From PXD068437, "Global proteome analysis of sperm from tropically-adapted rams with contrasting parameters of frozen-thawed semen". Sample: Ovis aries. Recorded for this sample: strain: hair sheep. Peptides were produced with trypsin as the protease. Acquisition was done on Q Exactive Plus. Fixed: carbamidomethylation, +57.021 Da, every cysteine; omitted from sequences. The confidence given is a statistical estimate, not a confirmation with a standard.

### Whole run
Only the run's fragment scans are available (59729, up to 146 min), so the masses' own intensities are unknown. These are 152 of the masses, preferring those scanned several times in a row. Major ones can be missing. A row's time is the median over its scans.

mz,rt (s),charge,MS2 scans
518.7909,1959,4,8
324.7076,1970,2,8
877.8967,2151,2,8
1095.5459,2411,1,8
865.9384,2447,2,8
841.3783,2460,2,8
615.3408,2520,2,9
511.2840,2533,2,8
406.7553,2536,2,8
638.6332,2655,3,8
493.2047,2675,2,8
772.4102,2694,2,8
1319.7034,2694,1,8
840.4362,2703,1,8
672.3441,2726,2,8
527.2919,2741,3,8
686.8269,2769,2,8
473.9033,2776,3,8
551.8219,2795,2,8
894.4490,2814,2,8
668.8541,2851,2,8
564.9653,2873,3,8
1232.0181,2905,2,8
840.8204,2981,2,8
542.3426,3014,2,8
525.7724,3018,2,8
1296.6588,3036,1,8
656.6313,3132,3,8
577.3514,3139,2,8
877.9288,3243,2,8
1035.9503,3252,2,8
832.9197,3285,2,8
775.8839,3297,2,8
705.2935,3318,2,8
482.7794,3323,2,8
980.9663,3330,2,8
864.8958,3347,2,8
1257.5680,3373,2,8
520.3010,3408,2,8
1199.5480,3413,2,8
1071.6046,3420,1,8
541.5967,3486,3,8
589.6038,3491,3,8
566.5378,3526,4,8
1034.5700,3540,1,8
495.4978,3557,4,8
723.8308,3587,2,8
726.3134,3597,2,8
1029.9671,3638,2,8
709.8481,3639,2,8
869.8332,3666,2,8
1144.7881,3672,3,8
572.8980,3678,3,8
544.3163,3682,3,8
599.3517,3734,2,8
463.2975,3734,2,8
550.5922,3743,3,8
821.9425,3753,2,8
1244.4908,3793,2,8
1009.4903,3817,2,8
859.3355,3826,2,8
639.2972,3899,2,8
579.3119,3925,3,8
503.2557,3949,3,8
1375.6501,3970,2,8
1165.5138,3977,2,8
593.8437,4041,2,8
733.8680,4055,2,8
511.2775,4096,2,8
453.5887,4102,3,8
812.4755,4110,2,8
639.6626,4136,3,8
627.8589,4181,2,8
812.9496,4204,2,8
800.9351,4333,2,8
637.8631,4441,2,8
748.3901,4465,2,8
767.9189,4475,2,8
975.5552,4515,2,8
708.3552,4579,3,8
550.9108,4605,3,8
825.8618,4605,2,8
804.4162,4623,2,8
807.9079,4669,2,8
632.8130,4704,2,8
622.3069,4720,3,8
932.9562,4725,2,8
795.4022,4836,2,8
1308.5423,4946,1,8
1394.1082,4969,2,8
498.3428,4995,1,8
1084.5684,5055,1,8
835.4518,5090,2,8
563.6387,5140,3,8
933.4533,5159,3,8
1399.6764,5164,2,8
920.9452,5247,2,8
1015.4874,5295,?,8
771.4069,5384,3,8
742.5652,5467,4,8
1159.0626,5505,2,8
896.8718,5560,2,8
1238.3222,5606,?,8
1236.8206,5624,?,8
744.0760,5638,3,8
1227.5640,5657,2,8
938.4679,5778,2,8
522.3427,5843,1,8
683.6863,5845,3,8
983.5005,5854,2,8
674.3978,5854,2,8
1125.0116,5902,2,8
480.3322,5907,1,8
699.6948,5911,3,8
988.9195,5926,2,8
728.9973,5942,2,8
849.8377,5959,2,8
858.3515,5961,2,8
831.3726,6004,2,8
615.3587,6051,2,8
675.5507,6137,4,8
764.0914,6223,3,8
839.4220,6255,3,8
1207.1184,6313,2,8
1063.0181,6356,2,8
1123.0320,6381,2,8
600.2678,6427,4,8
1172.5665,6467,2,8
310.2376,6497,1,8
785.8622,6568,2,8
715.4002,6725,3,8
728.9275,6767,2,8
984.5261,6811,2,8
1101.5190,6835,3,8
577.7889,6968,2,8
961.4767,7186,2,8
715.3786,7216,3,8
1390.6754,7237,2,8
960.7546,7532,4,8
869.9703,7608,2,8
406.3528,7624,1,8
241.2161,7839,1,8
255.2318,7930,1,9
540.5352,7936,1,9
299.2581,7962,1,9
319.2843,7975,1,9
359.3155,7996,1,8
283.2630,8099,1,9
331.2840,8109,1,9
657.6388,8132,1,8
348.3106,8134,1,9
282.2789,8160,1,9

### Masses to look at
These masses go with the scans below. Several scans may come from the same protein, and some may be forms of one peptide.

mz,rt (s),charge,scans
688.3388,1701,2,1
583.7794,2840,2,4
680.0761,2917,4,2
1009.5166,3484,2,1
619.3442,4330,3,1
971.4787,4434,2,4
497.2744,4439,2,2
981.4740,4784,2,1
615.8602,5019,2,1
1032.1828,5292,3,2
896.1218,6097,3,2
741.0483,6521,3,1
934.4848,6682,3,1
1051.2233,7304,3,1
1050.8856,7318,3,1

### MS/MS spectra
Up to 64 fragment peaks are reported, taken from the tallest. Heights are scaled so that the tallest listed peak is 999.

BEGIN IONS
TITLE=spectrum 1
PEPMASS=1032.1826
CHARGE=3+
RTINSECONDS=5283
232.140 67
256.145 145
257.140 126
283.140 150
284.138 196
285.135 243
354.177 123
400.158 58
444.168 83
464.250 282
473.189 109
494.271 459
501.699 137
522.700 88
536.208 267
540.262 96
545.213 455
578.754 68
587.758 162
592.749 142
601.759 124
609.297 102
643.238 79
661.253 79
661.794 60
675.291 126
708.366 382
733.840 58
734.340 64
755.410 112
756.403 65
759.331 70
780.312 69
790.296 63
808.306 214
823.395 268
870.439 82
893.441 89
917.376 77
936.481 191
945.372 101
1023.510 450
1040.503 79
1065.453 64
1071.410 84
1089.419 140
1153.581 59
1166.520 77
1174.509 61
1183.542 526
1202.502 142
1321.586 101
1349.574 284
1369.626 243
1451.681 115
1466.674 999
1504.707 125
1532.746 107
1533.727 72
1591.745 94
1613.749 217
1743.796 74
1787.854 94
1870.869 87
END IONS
Proposed peptide: VVFPGQAPVDLDIYQSSYMIDYKPYGK picked at isotope +1 (tentative)
Protein: Testis-expressed sequence 37 protein (JEQ12_013890, A0A836D3C6), if the peptide is right
Peak labels: y4 at 464.250, y6 at 755.410, y7 at 870.439, y12 at 1451.681

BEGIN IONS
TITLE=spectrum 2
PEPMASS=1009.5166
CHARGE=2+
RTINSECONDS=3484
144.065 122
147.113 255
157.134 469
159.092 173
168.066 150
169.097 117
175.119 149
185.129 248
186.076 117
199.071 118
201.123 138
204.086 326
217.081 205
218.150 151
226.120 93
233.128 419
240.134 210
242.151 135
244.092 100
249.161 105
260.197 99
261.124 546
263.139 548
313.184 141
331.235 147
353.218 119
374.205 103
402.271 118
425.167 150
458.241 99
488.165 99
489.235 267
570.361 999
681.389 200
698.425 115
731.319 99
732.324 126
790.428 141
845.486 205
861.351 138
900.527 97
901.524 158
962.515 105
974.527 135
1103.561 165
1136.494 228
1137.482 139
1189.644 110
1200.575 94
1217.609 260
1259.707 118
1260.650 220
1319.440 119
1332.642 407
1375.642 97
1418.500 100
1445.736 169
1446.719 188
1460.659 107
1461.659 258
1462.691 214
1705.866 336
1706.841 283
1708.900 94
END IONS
Proposed peptide: AIQPYIDNEEFQPAAIAK (firm)
Protein: Dynein axonemal heavy chain 1 (DNAH1, A0AC11EQU8)
Peak labels: y1 at 147.113, a2 at 157.134, b2 at 185.129, y2-NH3 at 201.123, y2 at 218.150, int(PAA) at 240.134, b3 at 313.184, y3 at 331.235, int(PAAI) at 353.218, int(PYI) at 374.205, y4 at 402.271, int(DNEE) at 488.165, int(PYID) at 489.235, y6 at 570.361, y7-NH3 at 681.389, y7 at 698.425, int(PYIDNE) at 732.324, y8 at 845.486, y9 at 974.527, y10 at 1103.561, y11-NH3 at 1200.575, y11 at 1217.609, y12 at 1332.642, y13 at 1445.736, y15 at 1705.866

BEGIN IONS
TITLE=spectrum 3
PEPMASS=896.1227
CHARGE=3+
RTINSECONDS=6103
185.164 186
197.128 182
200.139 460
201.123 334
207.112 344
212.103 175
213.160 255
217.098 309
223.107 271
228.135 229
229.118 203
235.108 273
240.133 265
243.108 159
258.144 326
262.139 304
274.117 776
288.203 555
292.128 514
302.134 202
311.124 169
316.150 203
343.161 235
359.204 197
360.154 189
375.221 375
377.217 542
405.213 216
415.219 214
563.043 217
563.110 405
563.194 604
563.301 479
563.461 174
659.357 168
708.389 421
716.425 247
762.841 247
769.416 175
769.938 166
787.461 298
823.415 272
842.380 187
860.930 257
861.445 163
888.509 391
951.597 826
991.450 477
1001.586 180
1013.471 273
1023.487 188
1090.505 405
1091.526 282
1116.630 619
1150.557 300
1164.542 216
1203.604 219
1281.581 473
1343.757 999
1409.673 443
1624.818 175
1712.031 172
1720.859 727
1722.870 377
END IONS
Proposed peptide: FSGIVSDLFPTIKEEEADYGILDK (good)
Protein: Dynein axonemal heavy chain 1 (DNAH1, A0AC11EQU8)
Peak labels: a2 at 207.112, b2-H2O at 217.098, b2 at 235.108, int(SGI-H2O) at 240.133, int(SGI) at 258.144, y2 at 262.139, b3-H2O at 274.117, b3 at 292.128, int(VSD) at 302.134, int(SDL) at 316.150, y3 at 375.221, a4 at 377.217, b4 at 405.213, int(IVSD) at 415.219, y6 at 708.389, y7 at 823.415, y15++ at 860.930, y9 at 1023.487, y11 at 1281.581, y12 at 1409.673, y15 at 1720.859

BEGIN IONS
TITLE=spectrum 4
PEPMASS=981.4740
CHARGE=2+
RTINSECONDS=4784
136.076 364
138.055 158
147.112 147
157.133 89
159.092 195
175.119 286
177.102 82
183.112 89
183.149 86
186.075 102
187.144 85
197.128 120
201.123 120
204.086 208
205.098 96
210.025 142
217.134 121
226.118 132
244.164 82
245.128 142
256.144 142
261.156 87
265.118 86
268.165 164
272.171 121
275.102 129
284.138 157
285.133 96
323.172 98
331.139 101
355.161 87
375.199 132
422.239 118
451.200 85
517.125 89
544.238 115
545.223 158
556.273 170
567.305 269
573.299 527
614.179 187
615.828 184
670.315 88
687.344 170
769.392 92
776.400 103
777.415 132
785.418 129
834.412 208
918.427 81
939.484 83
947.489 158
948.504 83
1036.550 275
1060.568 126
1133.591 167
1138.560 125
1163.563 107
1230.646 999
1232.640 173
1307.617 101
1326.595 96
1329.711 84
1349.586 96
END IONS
Proposed peptide: EYGFQNYLIFNPTNNK (firm)
Protein: Cilia and flagella associated protein 251 (CFAP251, A0AC11BKI6)
Peak labels: immonium Y at 136.076, y1 at 147.112, y2 at 261.156, a2 at 265.118, b2-H2O at 275.102, y3 at 375.199, y5-NH3 at 556.273, y5 at 573.299, y6-NH3 at 670.315, y6 at 687.344, y7 at 834.412, y8 at 947.489, y9 at 1060.568

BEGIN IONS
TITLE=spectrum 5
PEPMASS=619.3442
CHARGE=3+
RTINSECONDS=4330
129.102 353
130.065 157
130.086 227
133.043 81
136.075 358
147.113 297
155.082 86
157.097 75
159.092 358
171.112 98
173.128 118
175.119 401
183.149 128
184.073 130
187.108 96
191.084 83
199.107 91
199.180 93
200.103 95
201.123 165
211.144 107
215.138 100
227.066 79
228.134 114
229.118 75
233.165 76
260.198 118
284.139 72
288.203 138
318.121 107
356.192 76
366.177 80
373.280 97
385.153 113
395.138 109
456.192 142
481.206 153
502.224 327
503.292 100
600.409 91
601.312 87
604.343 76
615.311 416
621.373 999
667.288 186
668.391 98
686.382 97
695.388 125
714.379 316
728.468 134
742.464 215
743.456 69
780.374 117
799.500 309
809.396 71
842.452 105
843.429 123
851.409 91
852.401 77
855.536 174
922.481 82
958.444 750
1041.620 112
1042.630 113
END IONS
Proposed peptide: SREEIVEDVAQNILIK (firm)
Protein: Dynein axonemal heavy chain 1 (DNAH1, A0AC11EQU8)
Peak labels: y1-H2O at 129.102, y1-NH3 at 130.086, y1 at 147.113, y2 at 260.198, int(QNI) at 356.192, y3 at 373.280, b4 at 502.224, y5 at 600.409, b5 at 615.311, a6 at 686.382, b6 at 714.379, y6 at 728.468, y7 at 799.500, b7 at 843.429, b8 at 958.444

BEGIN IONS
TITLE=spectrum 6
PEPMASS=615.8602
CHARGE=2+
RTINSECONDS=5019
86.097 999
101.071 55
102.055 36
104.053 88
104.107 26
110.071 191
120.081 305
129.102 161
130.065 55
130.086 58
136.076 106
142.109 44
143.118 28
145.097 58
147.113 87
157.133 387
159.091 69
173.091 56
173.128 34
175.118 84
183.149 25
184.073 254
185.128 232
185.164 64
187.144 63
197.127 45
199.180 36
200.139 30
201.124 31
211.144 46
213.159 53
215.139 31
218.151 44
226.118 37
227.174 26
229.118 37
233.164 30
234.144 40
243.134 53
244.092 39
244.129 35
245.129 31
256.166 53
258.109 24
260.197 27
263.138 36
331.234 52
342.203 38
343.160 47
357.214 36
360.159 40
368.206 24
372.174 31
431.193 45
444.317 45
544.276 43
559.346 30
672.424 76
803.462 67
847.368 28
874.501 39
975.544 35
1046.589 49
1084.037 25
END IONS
Proposed peptide: ALATAMLDILAK (firm)
Protein: Dynein axonemal heavy chain 1 (DNAH1, A0AC11EQU8)
Peak labels: immonium L/I at 86.097, immonium M at 104.053, y1-H2O at 129.102, y1-NH3 at 130.086, int(AT-CO) at 145.097, y1 at 147.113, a2 at 157.133, int(AT) at 173.091, b2 at 185.128, int(IL-CO) at 199.180, y2-H2O at 200.139, y2-NH3 at 201.124, y2 at 218.151, int(ATA-H2O) at 226.118, int(IL) at 227.174, int(LD) at 229.118, int(ATA) at 244.129, b3 at 256.166, y3 at 331.234, int(LDI) at 342.203, b4 at 357.214, int(MLD) at 360.159, int(AMLD) at 431.193, y4 at 444.317, y5 at 559.346, y6 at 672.424, y7 at 803.462, y8 at 874.501, y9 at 975.544, y10 at 1046.589

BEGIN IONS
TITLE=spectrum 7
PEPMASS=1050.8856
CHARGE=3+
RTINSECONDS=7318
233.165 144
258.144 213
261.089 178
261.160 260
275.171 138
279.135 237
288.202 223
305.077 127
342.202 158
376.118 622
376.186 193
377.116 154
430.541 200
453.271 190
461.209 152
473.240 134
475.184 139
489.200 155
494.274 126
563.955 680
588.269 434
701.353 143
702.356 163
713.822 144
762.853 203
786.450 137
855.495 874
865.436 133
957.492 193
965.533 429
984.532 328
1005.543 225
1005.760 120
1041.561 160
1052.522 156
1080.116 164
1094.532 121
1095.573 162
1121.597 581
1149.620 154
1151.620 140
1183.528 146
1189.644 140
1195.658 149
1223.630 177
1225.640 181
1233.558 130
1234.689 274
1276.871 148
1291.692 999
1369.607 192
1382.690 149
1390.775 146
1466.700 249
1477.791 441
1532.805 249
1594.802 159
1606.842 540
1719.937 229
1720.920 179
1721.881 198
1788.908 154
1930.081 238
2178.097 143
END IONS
Proposed peptide: LVMEDIFISGDPLLESVGLHEPLVEELR picked at isotope +1 (firm)
Protein: Dynein axonemal heavy chain 1 (DNAH1, A0AC11EQU8)
Peak labels: int(IF-CO) at 233.165, int(ISG) at 258.144, int(ME) at 261.089, int(IF) at 261.160, y2 at 288.202, int(LVE) at 342.202, int(MED) at 376.118, int(DIF) at 376.186, int(PLLE) at 453.271, b4 at 473.240, int(VMED) at 475.184, int(MEDI) at 489.200, b5 at 588.269, b6 at 701.353, b6 13C at 702.356, y7 at 855.495, y17++ at 965.533, y8 at 984.532, y9 at 1121.597, y21++ at 1151.620, y10 at 1234.689, y11 at 1291.692, y12 at 1390.775, y13 at 1477.791, y14 at 1606.842, y15 at 1719.937, y17 at 1930.081

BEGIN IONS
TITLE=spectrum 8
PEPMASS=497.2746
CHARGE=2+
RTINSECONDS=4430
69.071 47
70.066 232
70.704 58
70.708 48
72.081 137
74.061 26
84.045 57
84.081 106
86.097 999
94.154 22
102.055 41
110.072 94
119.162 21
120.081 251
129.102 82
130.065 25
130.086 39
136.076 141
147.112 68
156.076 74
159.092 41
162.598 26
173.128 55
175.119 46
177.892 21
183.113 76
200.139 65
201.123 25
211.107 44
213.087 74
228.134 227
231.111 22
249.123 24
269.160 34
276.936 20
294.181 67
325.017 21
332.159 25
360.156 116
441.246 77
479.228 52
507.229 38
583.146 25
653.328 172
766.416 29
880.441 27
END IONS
Proposed peptide: INLPDFFK (firm)
Protein: Cilia and flagella associated protein 251 (CFAP251, A0AC11BKI6)
Peak labels: immonium P at 70.066, immonium K-NH3 at 84.081, immonium L/I at 86.097, immonium F at 120.081, y1-H2O at 129.102, y1-NH3 at 130.086, y1 at 147.112, a2 at 200.139, b2-NH3 at 211.107, int(PD) at 213.087, b2 at 228.134, y2 at 294.181, int(PDF) at 360.156, y3 at 441.246, y5 at 653.328, y6 at 766.416

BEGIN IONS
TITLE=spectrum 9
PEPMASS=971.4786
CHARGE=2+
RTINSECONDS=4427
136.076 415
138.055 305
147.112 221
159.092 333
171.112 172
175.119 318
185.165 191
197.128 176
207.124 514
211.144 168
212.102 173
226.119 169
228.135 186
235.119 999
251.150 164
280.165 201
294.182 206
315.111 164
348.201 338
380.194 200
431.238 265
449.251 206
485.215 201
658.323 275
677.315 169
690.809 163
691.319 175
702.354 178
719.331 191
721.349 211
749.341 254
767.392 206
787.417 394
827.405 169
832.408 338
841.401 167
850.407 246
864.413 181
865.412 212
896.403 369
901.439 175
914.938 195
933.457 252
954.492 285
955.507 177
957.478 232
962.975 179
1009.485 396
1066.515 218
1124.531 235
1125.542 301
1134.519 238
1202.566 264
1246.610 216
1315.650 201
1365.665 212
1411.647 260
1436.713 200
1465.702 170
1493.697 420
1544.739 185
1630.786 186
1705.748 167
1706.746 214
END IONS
Proposed peptide: TPIEWINMGLEPGSQNR (good)
Protein: Dynein axonemal heavy chain 1 (DNAH1, A0AC11EQU8)
Peak labels: immonium W at 159.092, a2 at 171.112, y1 at 175.119, b3-H2O at 294.182, y6 at 658.323, y9 at 957.478, precursor-NH3++ at 962.975, y11 at 1202.566, y12 at 1315.650, y14 at 1630.786

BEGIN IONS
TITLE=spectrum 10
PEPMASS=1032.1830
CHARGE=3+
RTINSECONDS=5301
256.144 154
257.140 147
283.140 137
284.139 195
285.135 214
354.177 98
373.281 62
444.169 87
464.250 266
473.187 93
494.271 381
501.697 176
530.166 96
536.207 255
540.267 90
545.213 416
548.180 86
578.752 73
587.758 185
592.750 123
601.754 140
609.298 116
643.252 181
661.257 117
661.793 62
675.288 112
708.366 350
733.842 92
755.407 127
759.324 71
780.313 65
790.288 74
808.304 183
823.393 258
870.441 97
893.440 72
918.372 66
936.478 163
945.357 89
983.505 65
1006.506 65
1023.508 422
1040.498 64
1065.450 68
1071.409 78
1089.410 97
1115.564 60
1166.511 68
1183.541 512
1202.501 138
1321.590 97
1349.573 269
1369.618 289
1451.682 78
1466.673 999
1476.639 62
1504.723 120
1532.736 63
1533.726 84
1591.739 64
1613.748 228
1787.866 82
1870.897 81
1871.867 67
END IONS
Proposed peptide: VVFPGQAPVDLDIYQSSYMIDYKPYGK picked at isotope +1 (tentative)
Protein: Testis-expressed sequence 37 protein (JEQ12_013890, A0A836D3C6), if the peptide is right
Peak labels: y4 at 464.250, y6 at 755.407, y7 at 870.441, y12 at 1451.682

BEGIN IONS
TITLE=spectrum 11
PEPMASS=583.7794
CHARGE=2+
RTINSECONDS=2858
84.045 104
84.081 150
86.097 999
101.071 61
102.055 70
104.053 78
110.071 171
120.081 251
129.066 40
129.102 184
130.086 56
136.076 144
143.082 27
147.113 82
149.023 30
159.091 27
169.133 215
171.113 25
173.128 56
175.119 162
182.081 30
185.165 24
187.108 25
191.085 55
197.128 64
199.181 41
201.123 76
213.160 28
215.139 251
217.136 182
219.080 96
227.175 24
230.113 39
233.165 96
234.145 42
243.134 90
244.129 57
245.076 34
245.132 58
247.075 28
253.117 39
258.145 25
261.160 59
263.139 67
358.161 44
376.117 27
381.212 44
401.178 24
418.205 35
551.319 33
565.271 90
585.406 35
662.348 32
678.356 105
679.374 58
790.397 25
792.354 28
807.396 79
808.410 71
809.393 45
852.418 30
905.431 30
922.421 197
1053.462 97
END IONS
Proposed peptide: IEDMFNEIR (firm)
Protein: Cilia and flagella associated protein 251 (CFAP251, A0AC11BKI6)
Peak labels: immonium E-H2O at 84.045, immonium L/I at 86.097, immonium E at 102.055, immonium M at 104.053, immonium F at 120.081, y1 at 175.119, a2 at 215.139, b2 at 243.134, b3 at 358.161, int(EDM) at 376.117, y5 at 678.356, y6 at 809.393, y8 at 1053.462

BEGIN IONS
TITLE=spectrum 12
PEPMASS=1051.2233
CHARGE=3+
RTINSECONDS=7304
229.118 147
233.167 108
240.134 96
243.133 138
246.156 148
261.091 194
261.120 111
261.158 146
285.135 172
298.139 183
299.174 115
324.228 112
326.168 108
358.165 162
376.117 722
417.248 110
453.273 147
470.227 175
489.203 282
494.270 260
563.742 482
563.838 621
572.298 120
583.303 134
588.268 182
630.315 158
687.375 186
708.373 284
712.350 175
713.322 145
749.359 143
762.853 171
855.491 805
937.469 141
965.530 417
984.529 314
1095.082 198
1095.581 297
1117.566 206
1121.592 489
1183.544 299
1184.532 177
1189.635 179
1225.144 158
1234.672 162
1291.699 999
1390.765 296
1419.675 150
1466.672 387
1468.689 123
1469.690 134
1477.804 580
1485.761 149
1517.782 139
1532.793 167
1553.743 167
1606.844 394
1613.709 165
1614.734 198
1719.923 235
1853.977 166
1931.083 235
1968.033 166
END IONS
Proposed peptide: LVMEDIFISGDPLLESVGLHEPLVEELR picked at isotope +2 (firm)
Protein: Dynein axonemal heavy chain 1 (DNAH1, A0AC11EQU8)
Peak labels: int(PLL) at 324.228, int(DPL) at 326.168, int(MED) at 376.117, y3 at 417.248, int(PLLE) at 453.273, int(MEDI) at 489.203, b5 at 588.268, y12-NH3++ at 687.375, y7 at 855.491, y17++ at 965.530, y8 at 984.529, y20++ at 1095.082, y20++ 13C at 1095.581, y9 at 1121.592, y22++ at 1225.144, y10 at 1234.672, y11 at 1291.699, y12 at 1390.765, y13 at 1477.804, y14 at 1606.844, y15 at 1719.923

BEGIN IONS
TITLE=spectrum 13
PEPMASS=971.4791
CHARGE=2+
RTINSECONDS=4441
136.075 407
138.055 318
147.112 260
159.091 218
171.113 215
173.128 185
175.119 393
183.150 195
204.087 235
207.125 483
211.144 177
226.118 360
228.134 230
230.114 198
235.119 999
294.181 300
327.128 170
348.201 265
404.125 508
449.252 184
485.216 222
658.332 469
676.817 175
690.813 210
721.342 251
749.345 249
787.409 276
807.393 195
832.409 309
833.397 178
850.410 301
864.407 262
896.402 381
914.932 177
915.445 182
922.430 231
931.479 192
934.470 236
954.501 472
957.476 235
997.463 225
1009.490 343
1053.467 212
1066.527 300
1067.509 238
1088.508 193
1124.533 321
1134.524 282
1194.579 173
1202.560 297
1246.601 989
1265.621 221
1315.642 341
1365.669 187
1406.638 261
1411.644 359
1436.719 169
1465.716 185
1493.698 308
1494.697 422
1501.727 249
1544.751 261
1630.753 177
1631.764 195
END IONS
The same precursor as scan 9 and at about the same time. The peaks in common include that scan's y1, y6, y9, y11, y12 and y14.
Proposed peptide: TPIEWINMGLEPGSQNR (firm)
Protein: Dynein axonemal heavy chain 1 (DNAH1, A0AC11EQU8)
Peak labels: immonium W at 159.091, a2 at 171.113, y1 at 175.119, b3-H2O at 294.181, y6 at 658.332, y9 at 957.476, y10 at 1088.508, y11 at 1202.560, y12 at 1315.642, y13 at 1501.727, y14 at 1630.753, y14 13C at 1631.764

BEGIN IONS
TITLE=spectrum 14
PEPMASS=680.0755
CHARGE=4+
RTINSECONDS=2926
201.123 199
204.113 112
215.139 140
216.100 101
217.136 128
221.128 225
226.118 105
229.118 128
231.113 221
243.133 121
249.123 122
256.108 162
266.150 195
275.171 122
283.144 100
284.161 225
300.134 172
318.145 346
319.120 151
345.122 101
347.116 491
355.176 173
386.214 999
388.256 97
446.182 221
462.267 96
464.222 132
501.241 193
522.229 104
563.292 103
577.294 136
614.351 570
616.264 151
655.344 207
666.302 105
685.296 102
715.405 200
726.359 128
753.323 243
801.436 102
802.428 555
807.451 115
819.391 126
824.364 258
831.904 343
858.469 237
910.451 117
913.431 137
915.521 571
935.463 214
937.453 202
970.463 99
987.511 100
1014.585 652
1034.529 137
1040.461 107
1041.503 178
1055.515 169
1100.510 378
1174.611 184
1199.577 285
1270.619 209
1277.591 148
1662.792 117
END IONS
Proposed peptide: FTSICPSVYPASHAVYLAHDDPNR (firm)
Protein: Testis-expressed sequence 37 protein (JEQ12_013890, A0A836D3C6)
Peak labels: a2 at 221.128, b2-H2O at 231.113, b2 at 249.123, int(PSV-H2O) at 266.150, int(PSV) at 284.161, b3-H2O at 318.145, int(CPS) at 345.122, y3 at 386.214, int(PASHA) at 464.222, y4 at 501.241, int(PASHAV) at 563.292, y5 at 616.264, y6 at 753.323, y7 at 824.364, y15++ at 831.904, y16++ at 913.431, y8 at 937.453, y9 at 1100.510, y10 at 1199.577, y11 at 1270.619, y15 at 1662.792
Further peaks fit a co-eluting peptide: WCVLSTPEIQK, 2+, precursor 680.85. Ions: y2 at 275.171, b2 at 347.116, y3 at 388.256, b3 at 446.182, y5 at 614.351, y7 at 802.428, y9 at 1014.585, y10 at 1174.611

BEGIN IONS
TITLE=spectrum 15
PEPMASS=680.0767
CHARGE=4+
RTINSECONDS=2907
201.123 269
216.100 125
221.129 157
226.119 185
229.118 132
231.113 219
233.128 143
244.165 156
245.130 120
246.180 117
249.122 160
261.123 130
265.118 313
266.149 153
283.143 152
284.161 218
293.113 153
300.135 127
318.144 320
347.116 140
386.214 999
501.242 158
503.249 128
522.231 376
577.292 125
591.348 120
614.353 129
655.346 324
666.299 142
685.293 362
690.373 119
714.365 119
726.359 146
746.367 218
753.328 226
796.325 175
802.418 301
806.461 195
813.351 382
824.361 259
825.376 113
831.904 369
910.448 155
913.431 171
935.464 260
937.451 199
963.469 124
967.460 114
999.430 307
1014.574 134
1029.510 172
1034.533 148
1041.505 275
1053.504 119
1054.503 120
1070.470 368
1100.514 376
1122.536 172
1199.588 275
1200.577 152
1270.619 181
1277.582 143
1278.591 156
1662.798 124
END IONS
The same precursor as scan 14 and at about the same time. Shared peaks include scan 14's y7, y8, y9, y10, y11, y15, y15++ and y16++.
Proposed peptide: FTSICPSVYPASHAVYLAHDDPNR (good)
Protein: Testis-expressed sequence 37 protein (JEQ12_013890, A0A836D3C6)
Peak labels: a2 at 221.129, b2-H2O at 231.113, b2 at 249.122, int(PSV-H2O) at 266.149, int(PSV) at 284.161, b3-H2O at 318.144, y3 at 386.214, y4 at 501.242, y6 at 753.328, y7 at 824.361, y15++ at 831.904, y16++ at 913.431, y8 at 937.451, y9 at 1100.514, y10 at 1199.588, y11 at 1270.619, y15 at 1662.798

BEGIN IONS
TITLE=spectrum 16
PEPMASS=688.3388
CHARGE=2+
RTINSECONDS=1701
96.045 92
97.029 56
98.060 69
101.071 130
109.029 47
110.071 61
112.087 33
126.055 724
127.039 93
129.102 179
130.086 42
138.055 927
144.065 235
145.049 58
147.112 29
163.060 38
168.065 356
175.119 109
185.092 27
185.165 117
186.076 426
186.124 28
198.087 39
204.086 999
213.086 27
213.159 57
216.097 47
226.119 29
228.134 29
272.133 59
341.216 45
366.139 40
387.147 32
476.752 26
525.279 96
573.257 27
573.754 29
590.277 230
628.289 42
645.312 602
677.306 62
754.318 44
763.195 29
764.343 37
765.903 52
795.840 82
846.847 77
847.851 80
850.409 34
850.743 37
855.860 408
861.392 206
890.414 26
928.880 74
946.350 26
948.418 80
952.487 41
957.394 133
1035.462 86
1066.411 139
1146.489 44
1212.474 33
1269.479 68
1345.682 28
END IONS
Proposed peptide: IVQSSPSSPSSDGK (good)
Protein: Oxysterol binding protein 2 (OSBP2, A0AC11C2E9)
Peak labels: immonium Q at 101.071, y1-H2O at 129.102, y1-NH3 at 130.086, y1 at 147.112, a2 at 185.165, y2-H2O at 186.124, b2 at 213.159, b3 at 341.216, y6-NH3 at 573.257, y12-NH3++ at 573.754, y6 at 590.277, y7 at 677.306, y8 at 764.343, y9 at 861.392, y10 at 948.418, y11 at 1035.462, y12-NH3 at 1146.489

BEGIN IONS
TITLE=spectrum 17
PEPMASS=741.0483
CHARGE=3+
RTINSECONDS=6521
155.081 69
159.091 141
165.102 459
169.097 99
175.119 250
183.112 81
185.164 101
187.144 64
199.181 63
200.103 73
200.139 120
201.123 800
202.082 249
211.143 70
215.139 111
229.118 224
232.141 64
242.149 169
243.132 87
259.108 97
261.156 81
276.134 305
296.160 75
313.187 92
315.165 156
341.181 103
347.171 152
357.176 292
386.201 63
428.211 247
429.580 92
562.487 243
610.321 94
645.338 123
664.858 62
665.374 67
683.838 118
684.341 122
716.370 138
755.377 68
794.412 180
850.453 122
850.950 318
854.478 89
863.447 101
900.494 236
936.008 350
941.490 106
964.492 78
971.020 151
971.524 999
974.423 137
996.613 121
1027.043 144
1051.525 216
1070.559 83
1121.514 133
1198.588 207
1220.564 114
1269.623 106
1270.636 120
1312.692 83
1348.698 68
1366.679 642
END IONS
Proposed peptide: DIQALSNLPAFSTFAHDFVK (firm)
Protein: Dynein axonemal heavy chain 1 (DNAH1, A0AC11EQU8)
Peak labels: a2 at 201.123, b2 at 229.118, int(IQA) at 313.187, int(LSN) at 315.165, b3 at 357.176, int(ALSN) at 386.201, b4 at 428.211, b6-H2O at 610.321, y5 at 645.338, y12++ at 683.838, y12++ 13C at 684.341, y6 at 716.370, y7 at 863.447, y8 at 964.492, y9 at 1051.525, y10 at 1198.588, y11 at 1269.623, y11 13C at 1270.636, y12 at 1366.679

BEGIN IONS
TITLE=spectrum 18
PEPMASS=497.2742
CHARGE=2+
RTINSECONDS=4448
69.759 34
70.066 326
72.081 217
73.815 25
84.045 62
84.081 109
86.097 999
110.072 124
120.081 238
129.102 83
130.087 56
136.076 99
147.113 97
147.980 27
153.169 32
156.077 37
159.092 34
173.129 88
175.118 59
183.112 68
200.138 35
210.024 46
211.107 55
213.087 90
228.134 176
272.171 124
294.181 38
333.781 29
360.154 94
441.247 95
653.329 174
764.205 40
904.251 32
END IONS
Same precursor as scan 8 and at about the same time. The peaks in common include that scan's b2, y1, y2, y3 and y5.
Proposed peptide: INLPDFFK (firm)
Protein: Cilia and flagella associated protein 251 (CFAP251, A0AC11BKI6)
Peak labels: immonium P at 70.066, immonium K-NH3 at 84.081, immonium L/I at 86.097, immonium F at 120.081, y1-H2O at 129.102, y1-NH3 at 130.087, y1 at 147.113, a2 at 200.138, b2-NH3 at 211.107, int(PD) at 213.087, b2 at 228.134, y2 at 294.181, int(PDF) at 360.154, y3 at 441.247, y5 at 653.329

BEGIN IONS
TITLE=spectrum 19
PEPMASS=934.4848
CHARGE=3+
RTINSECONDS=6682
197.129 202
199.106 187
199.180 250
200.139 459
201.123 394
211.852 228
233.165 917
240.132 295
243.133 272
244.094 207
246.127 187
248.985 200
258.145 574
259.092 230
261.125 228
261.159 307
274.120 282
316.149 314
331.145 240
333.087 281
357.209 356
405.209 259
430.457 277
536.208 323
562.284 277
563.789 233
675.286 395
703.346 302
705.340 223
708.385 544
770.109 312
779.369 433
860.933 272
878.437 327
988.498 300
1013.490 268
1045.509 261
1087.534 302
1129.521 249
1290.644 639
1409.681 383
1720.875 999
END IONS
Proposed peptide: LFSGIVSDLFPTIKEEEADYGILDK picked at isotope +2 (tentative)
Protein: Dynein axonemal heavy chain 1 (DNAH1, A0AC11EQU8), if the peptide is right
Peak labels: a2 at 233.165, int(SGI-H2O) at 240.132, int(SGI) at 258.145, b2 at 261.159, int(SDL) at 316.149, y3-H2O at 357.209, b4 at 405.209, y12++ at 705.340, y6 at 708.385, y15++ at 860.933, y12 at 1409.681, y15 at 1720.875

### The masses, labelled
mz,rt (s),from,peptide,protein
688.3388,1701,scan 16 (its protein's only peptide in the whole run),IVQSSPSSPSSDGK,OSBP2 (rests on one peptide)
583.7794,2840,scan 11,IEDMFNEIR,CFAP251
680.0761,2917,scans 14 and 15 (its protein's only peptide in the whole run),FTSICPSVYPASHAVYLAHDDPNR,Testis-expressed sequence 37 protein (A0A836D3C6) (rests on one peptide)
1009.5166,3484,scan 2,AIQPYIDNEEFQPAAIAK,DNAH1
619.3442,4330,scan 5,SREEIVEDVAQNILIK,DNAH1
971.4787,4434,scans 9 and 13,TPIEWINMGLEPGSQNR,DNAH1
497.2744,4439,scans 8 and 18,INLPDFFK,CFAP251
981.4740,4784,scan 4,EYGFQNYLIFNPTNNK,CFAP251
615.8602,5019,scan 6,ALATAMLDILAK,DNAH1
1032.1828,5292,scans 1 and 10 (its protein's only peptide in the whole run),VVFPGQAPVDLDIYQSSYMIDYKPYGK picked at isotope +1 (uncertain),"Testis-expressed sequence 37 protein (A0A836D3C6), if the peptide is right (rests on one peptide)"
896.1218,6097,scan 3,FSGIVSDLFPTIKEEEADYGILDK,DNAH1
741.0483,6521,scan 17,DIQALSNLPAFSTFAHDFVK,DNAH1
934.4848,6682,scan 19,LFSGIVSDLFPTIKEEEADYGILDK picked at isotope +2 (uncertain),"DNAH1, if the peptide is right"
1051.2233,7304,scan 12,LVMEDIFISGDPLLESVGLHEPLVEELR picked at isotope +2,DNAH1
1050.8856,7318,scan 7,LVMEDIFISGDPLLESVGLHEPLVEELR picked at isotope +1,DNAH1

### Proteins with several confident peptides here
- Scans 2, 3, 5, 6, 7, 9, 12, 13 and 17: 7 peptides of Dynein axonemal heavy chain 1 (DNAH1, A0AC11EQU8). These scans cover residues 258-274, 704-731, 824-835, 1802-1825, 3012-3029, 3574-3593 and 3984-3999 of its 4266 residues. Scan 19 may belong here too.
- Scans 4, 8, 11 and 18: 3 peptides of Cilia and flagella associated protein 251 (CFAP251, A0AC11BKI6). These scans cover residues 459-474, 1069-1077 and 1091-1098 of its 1223 residues.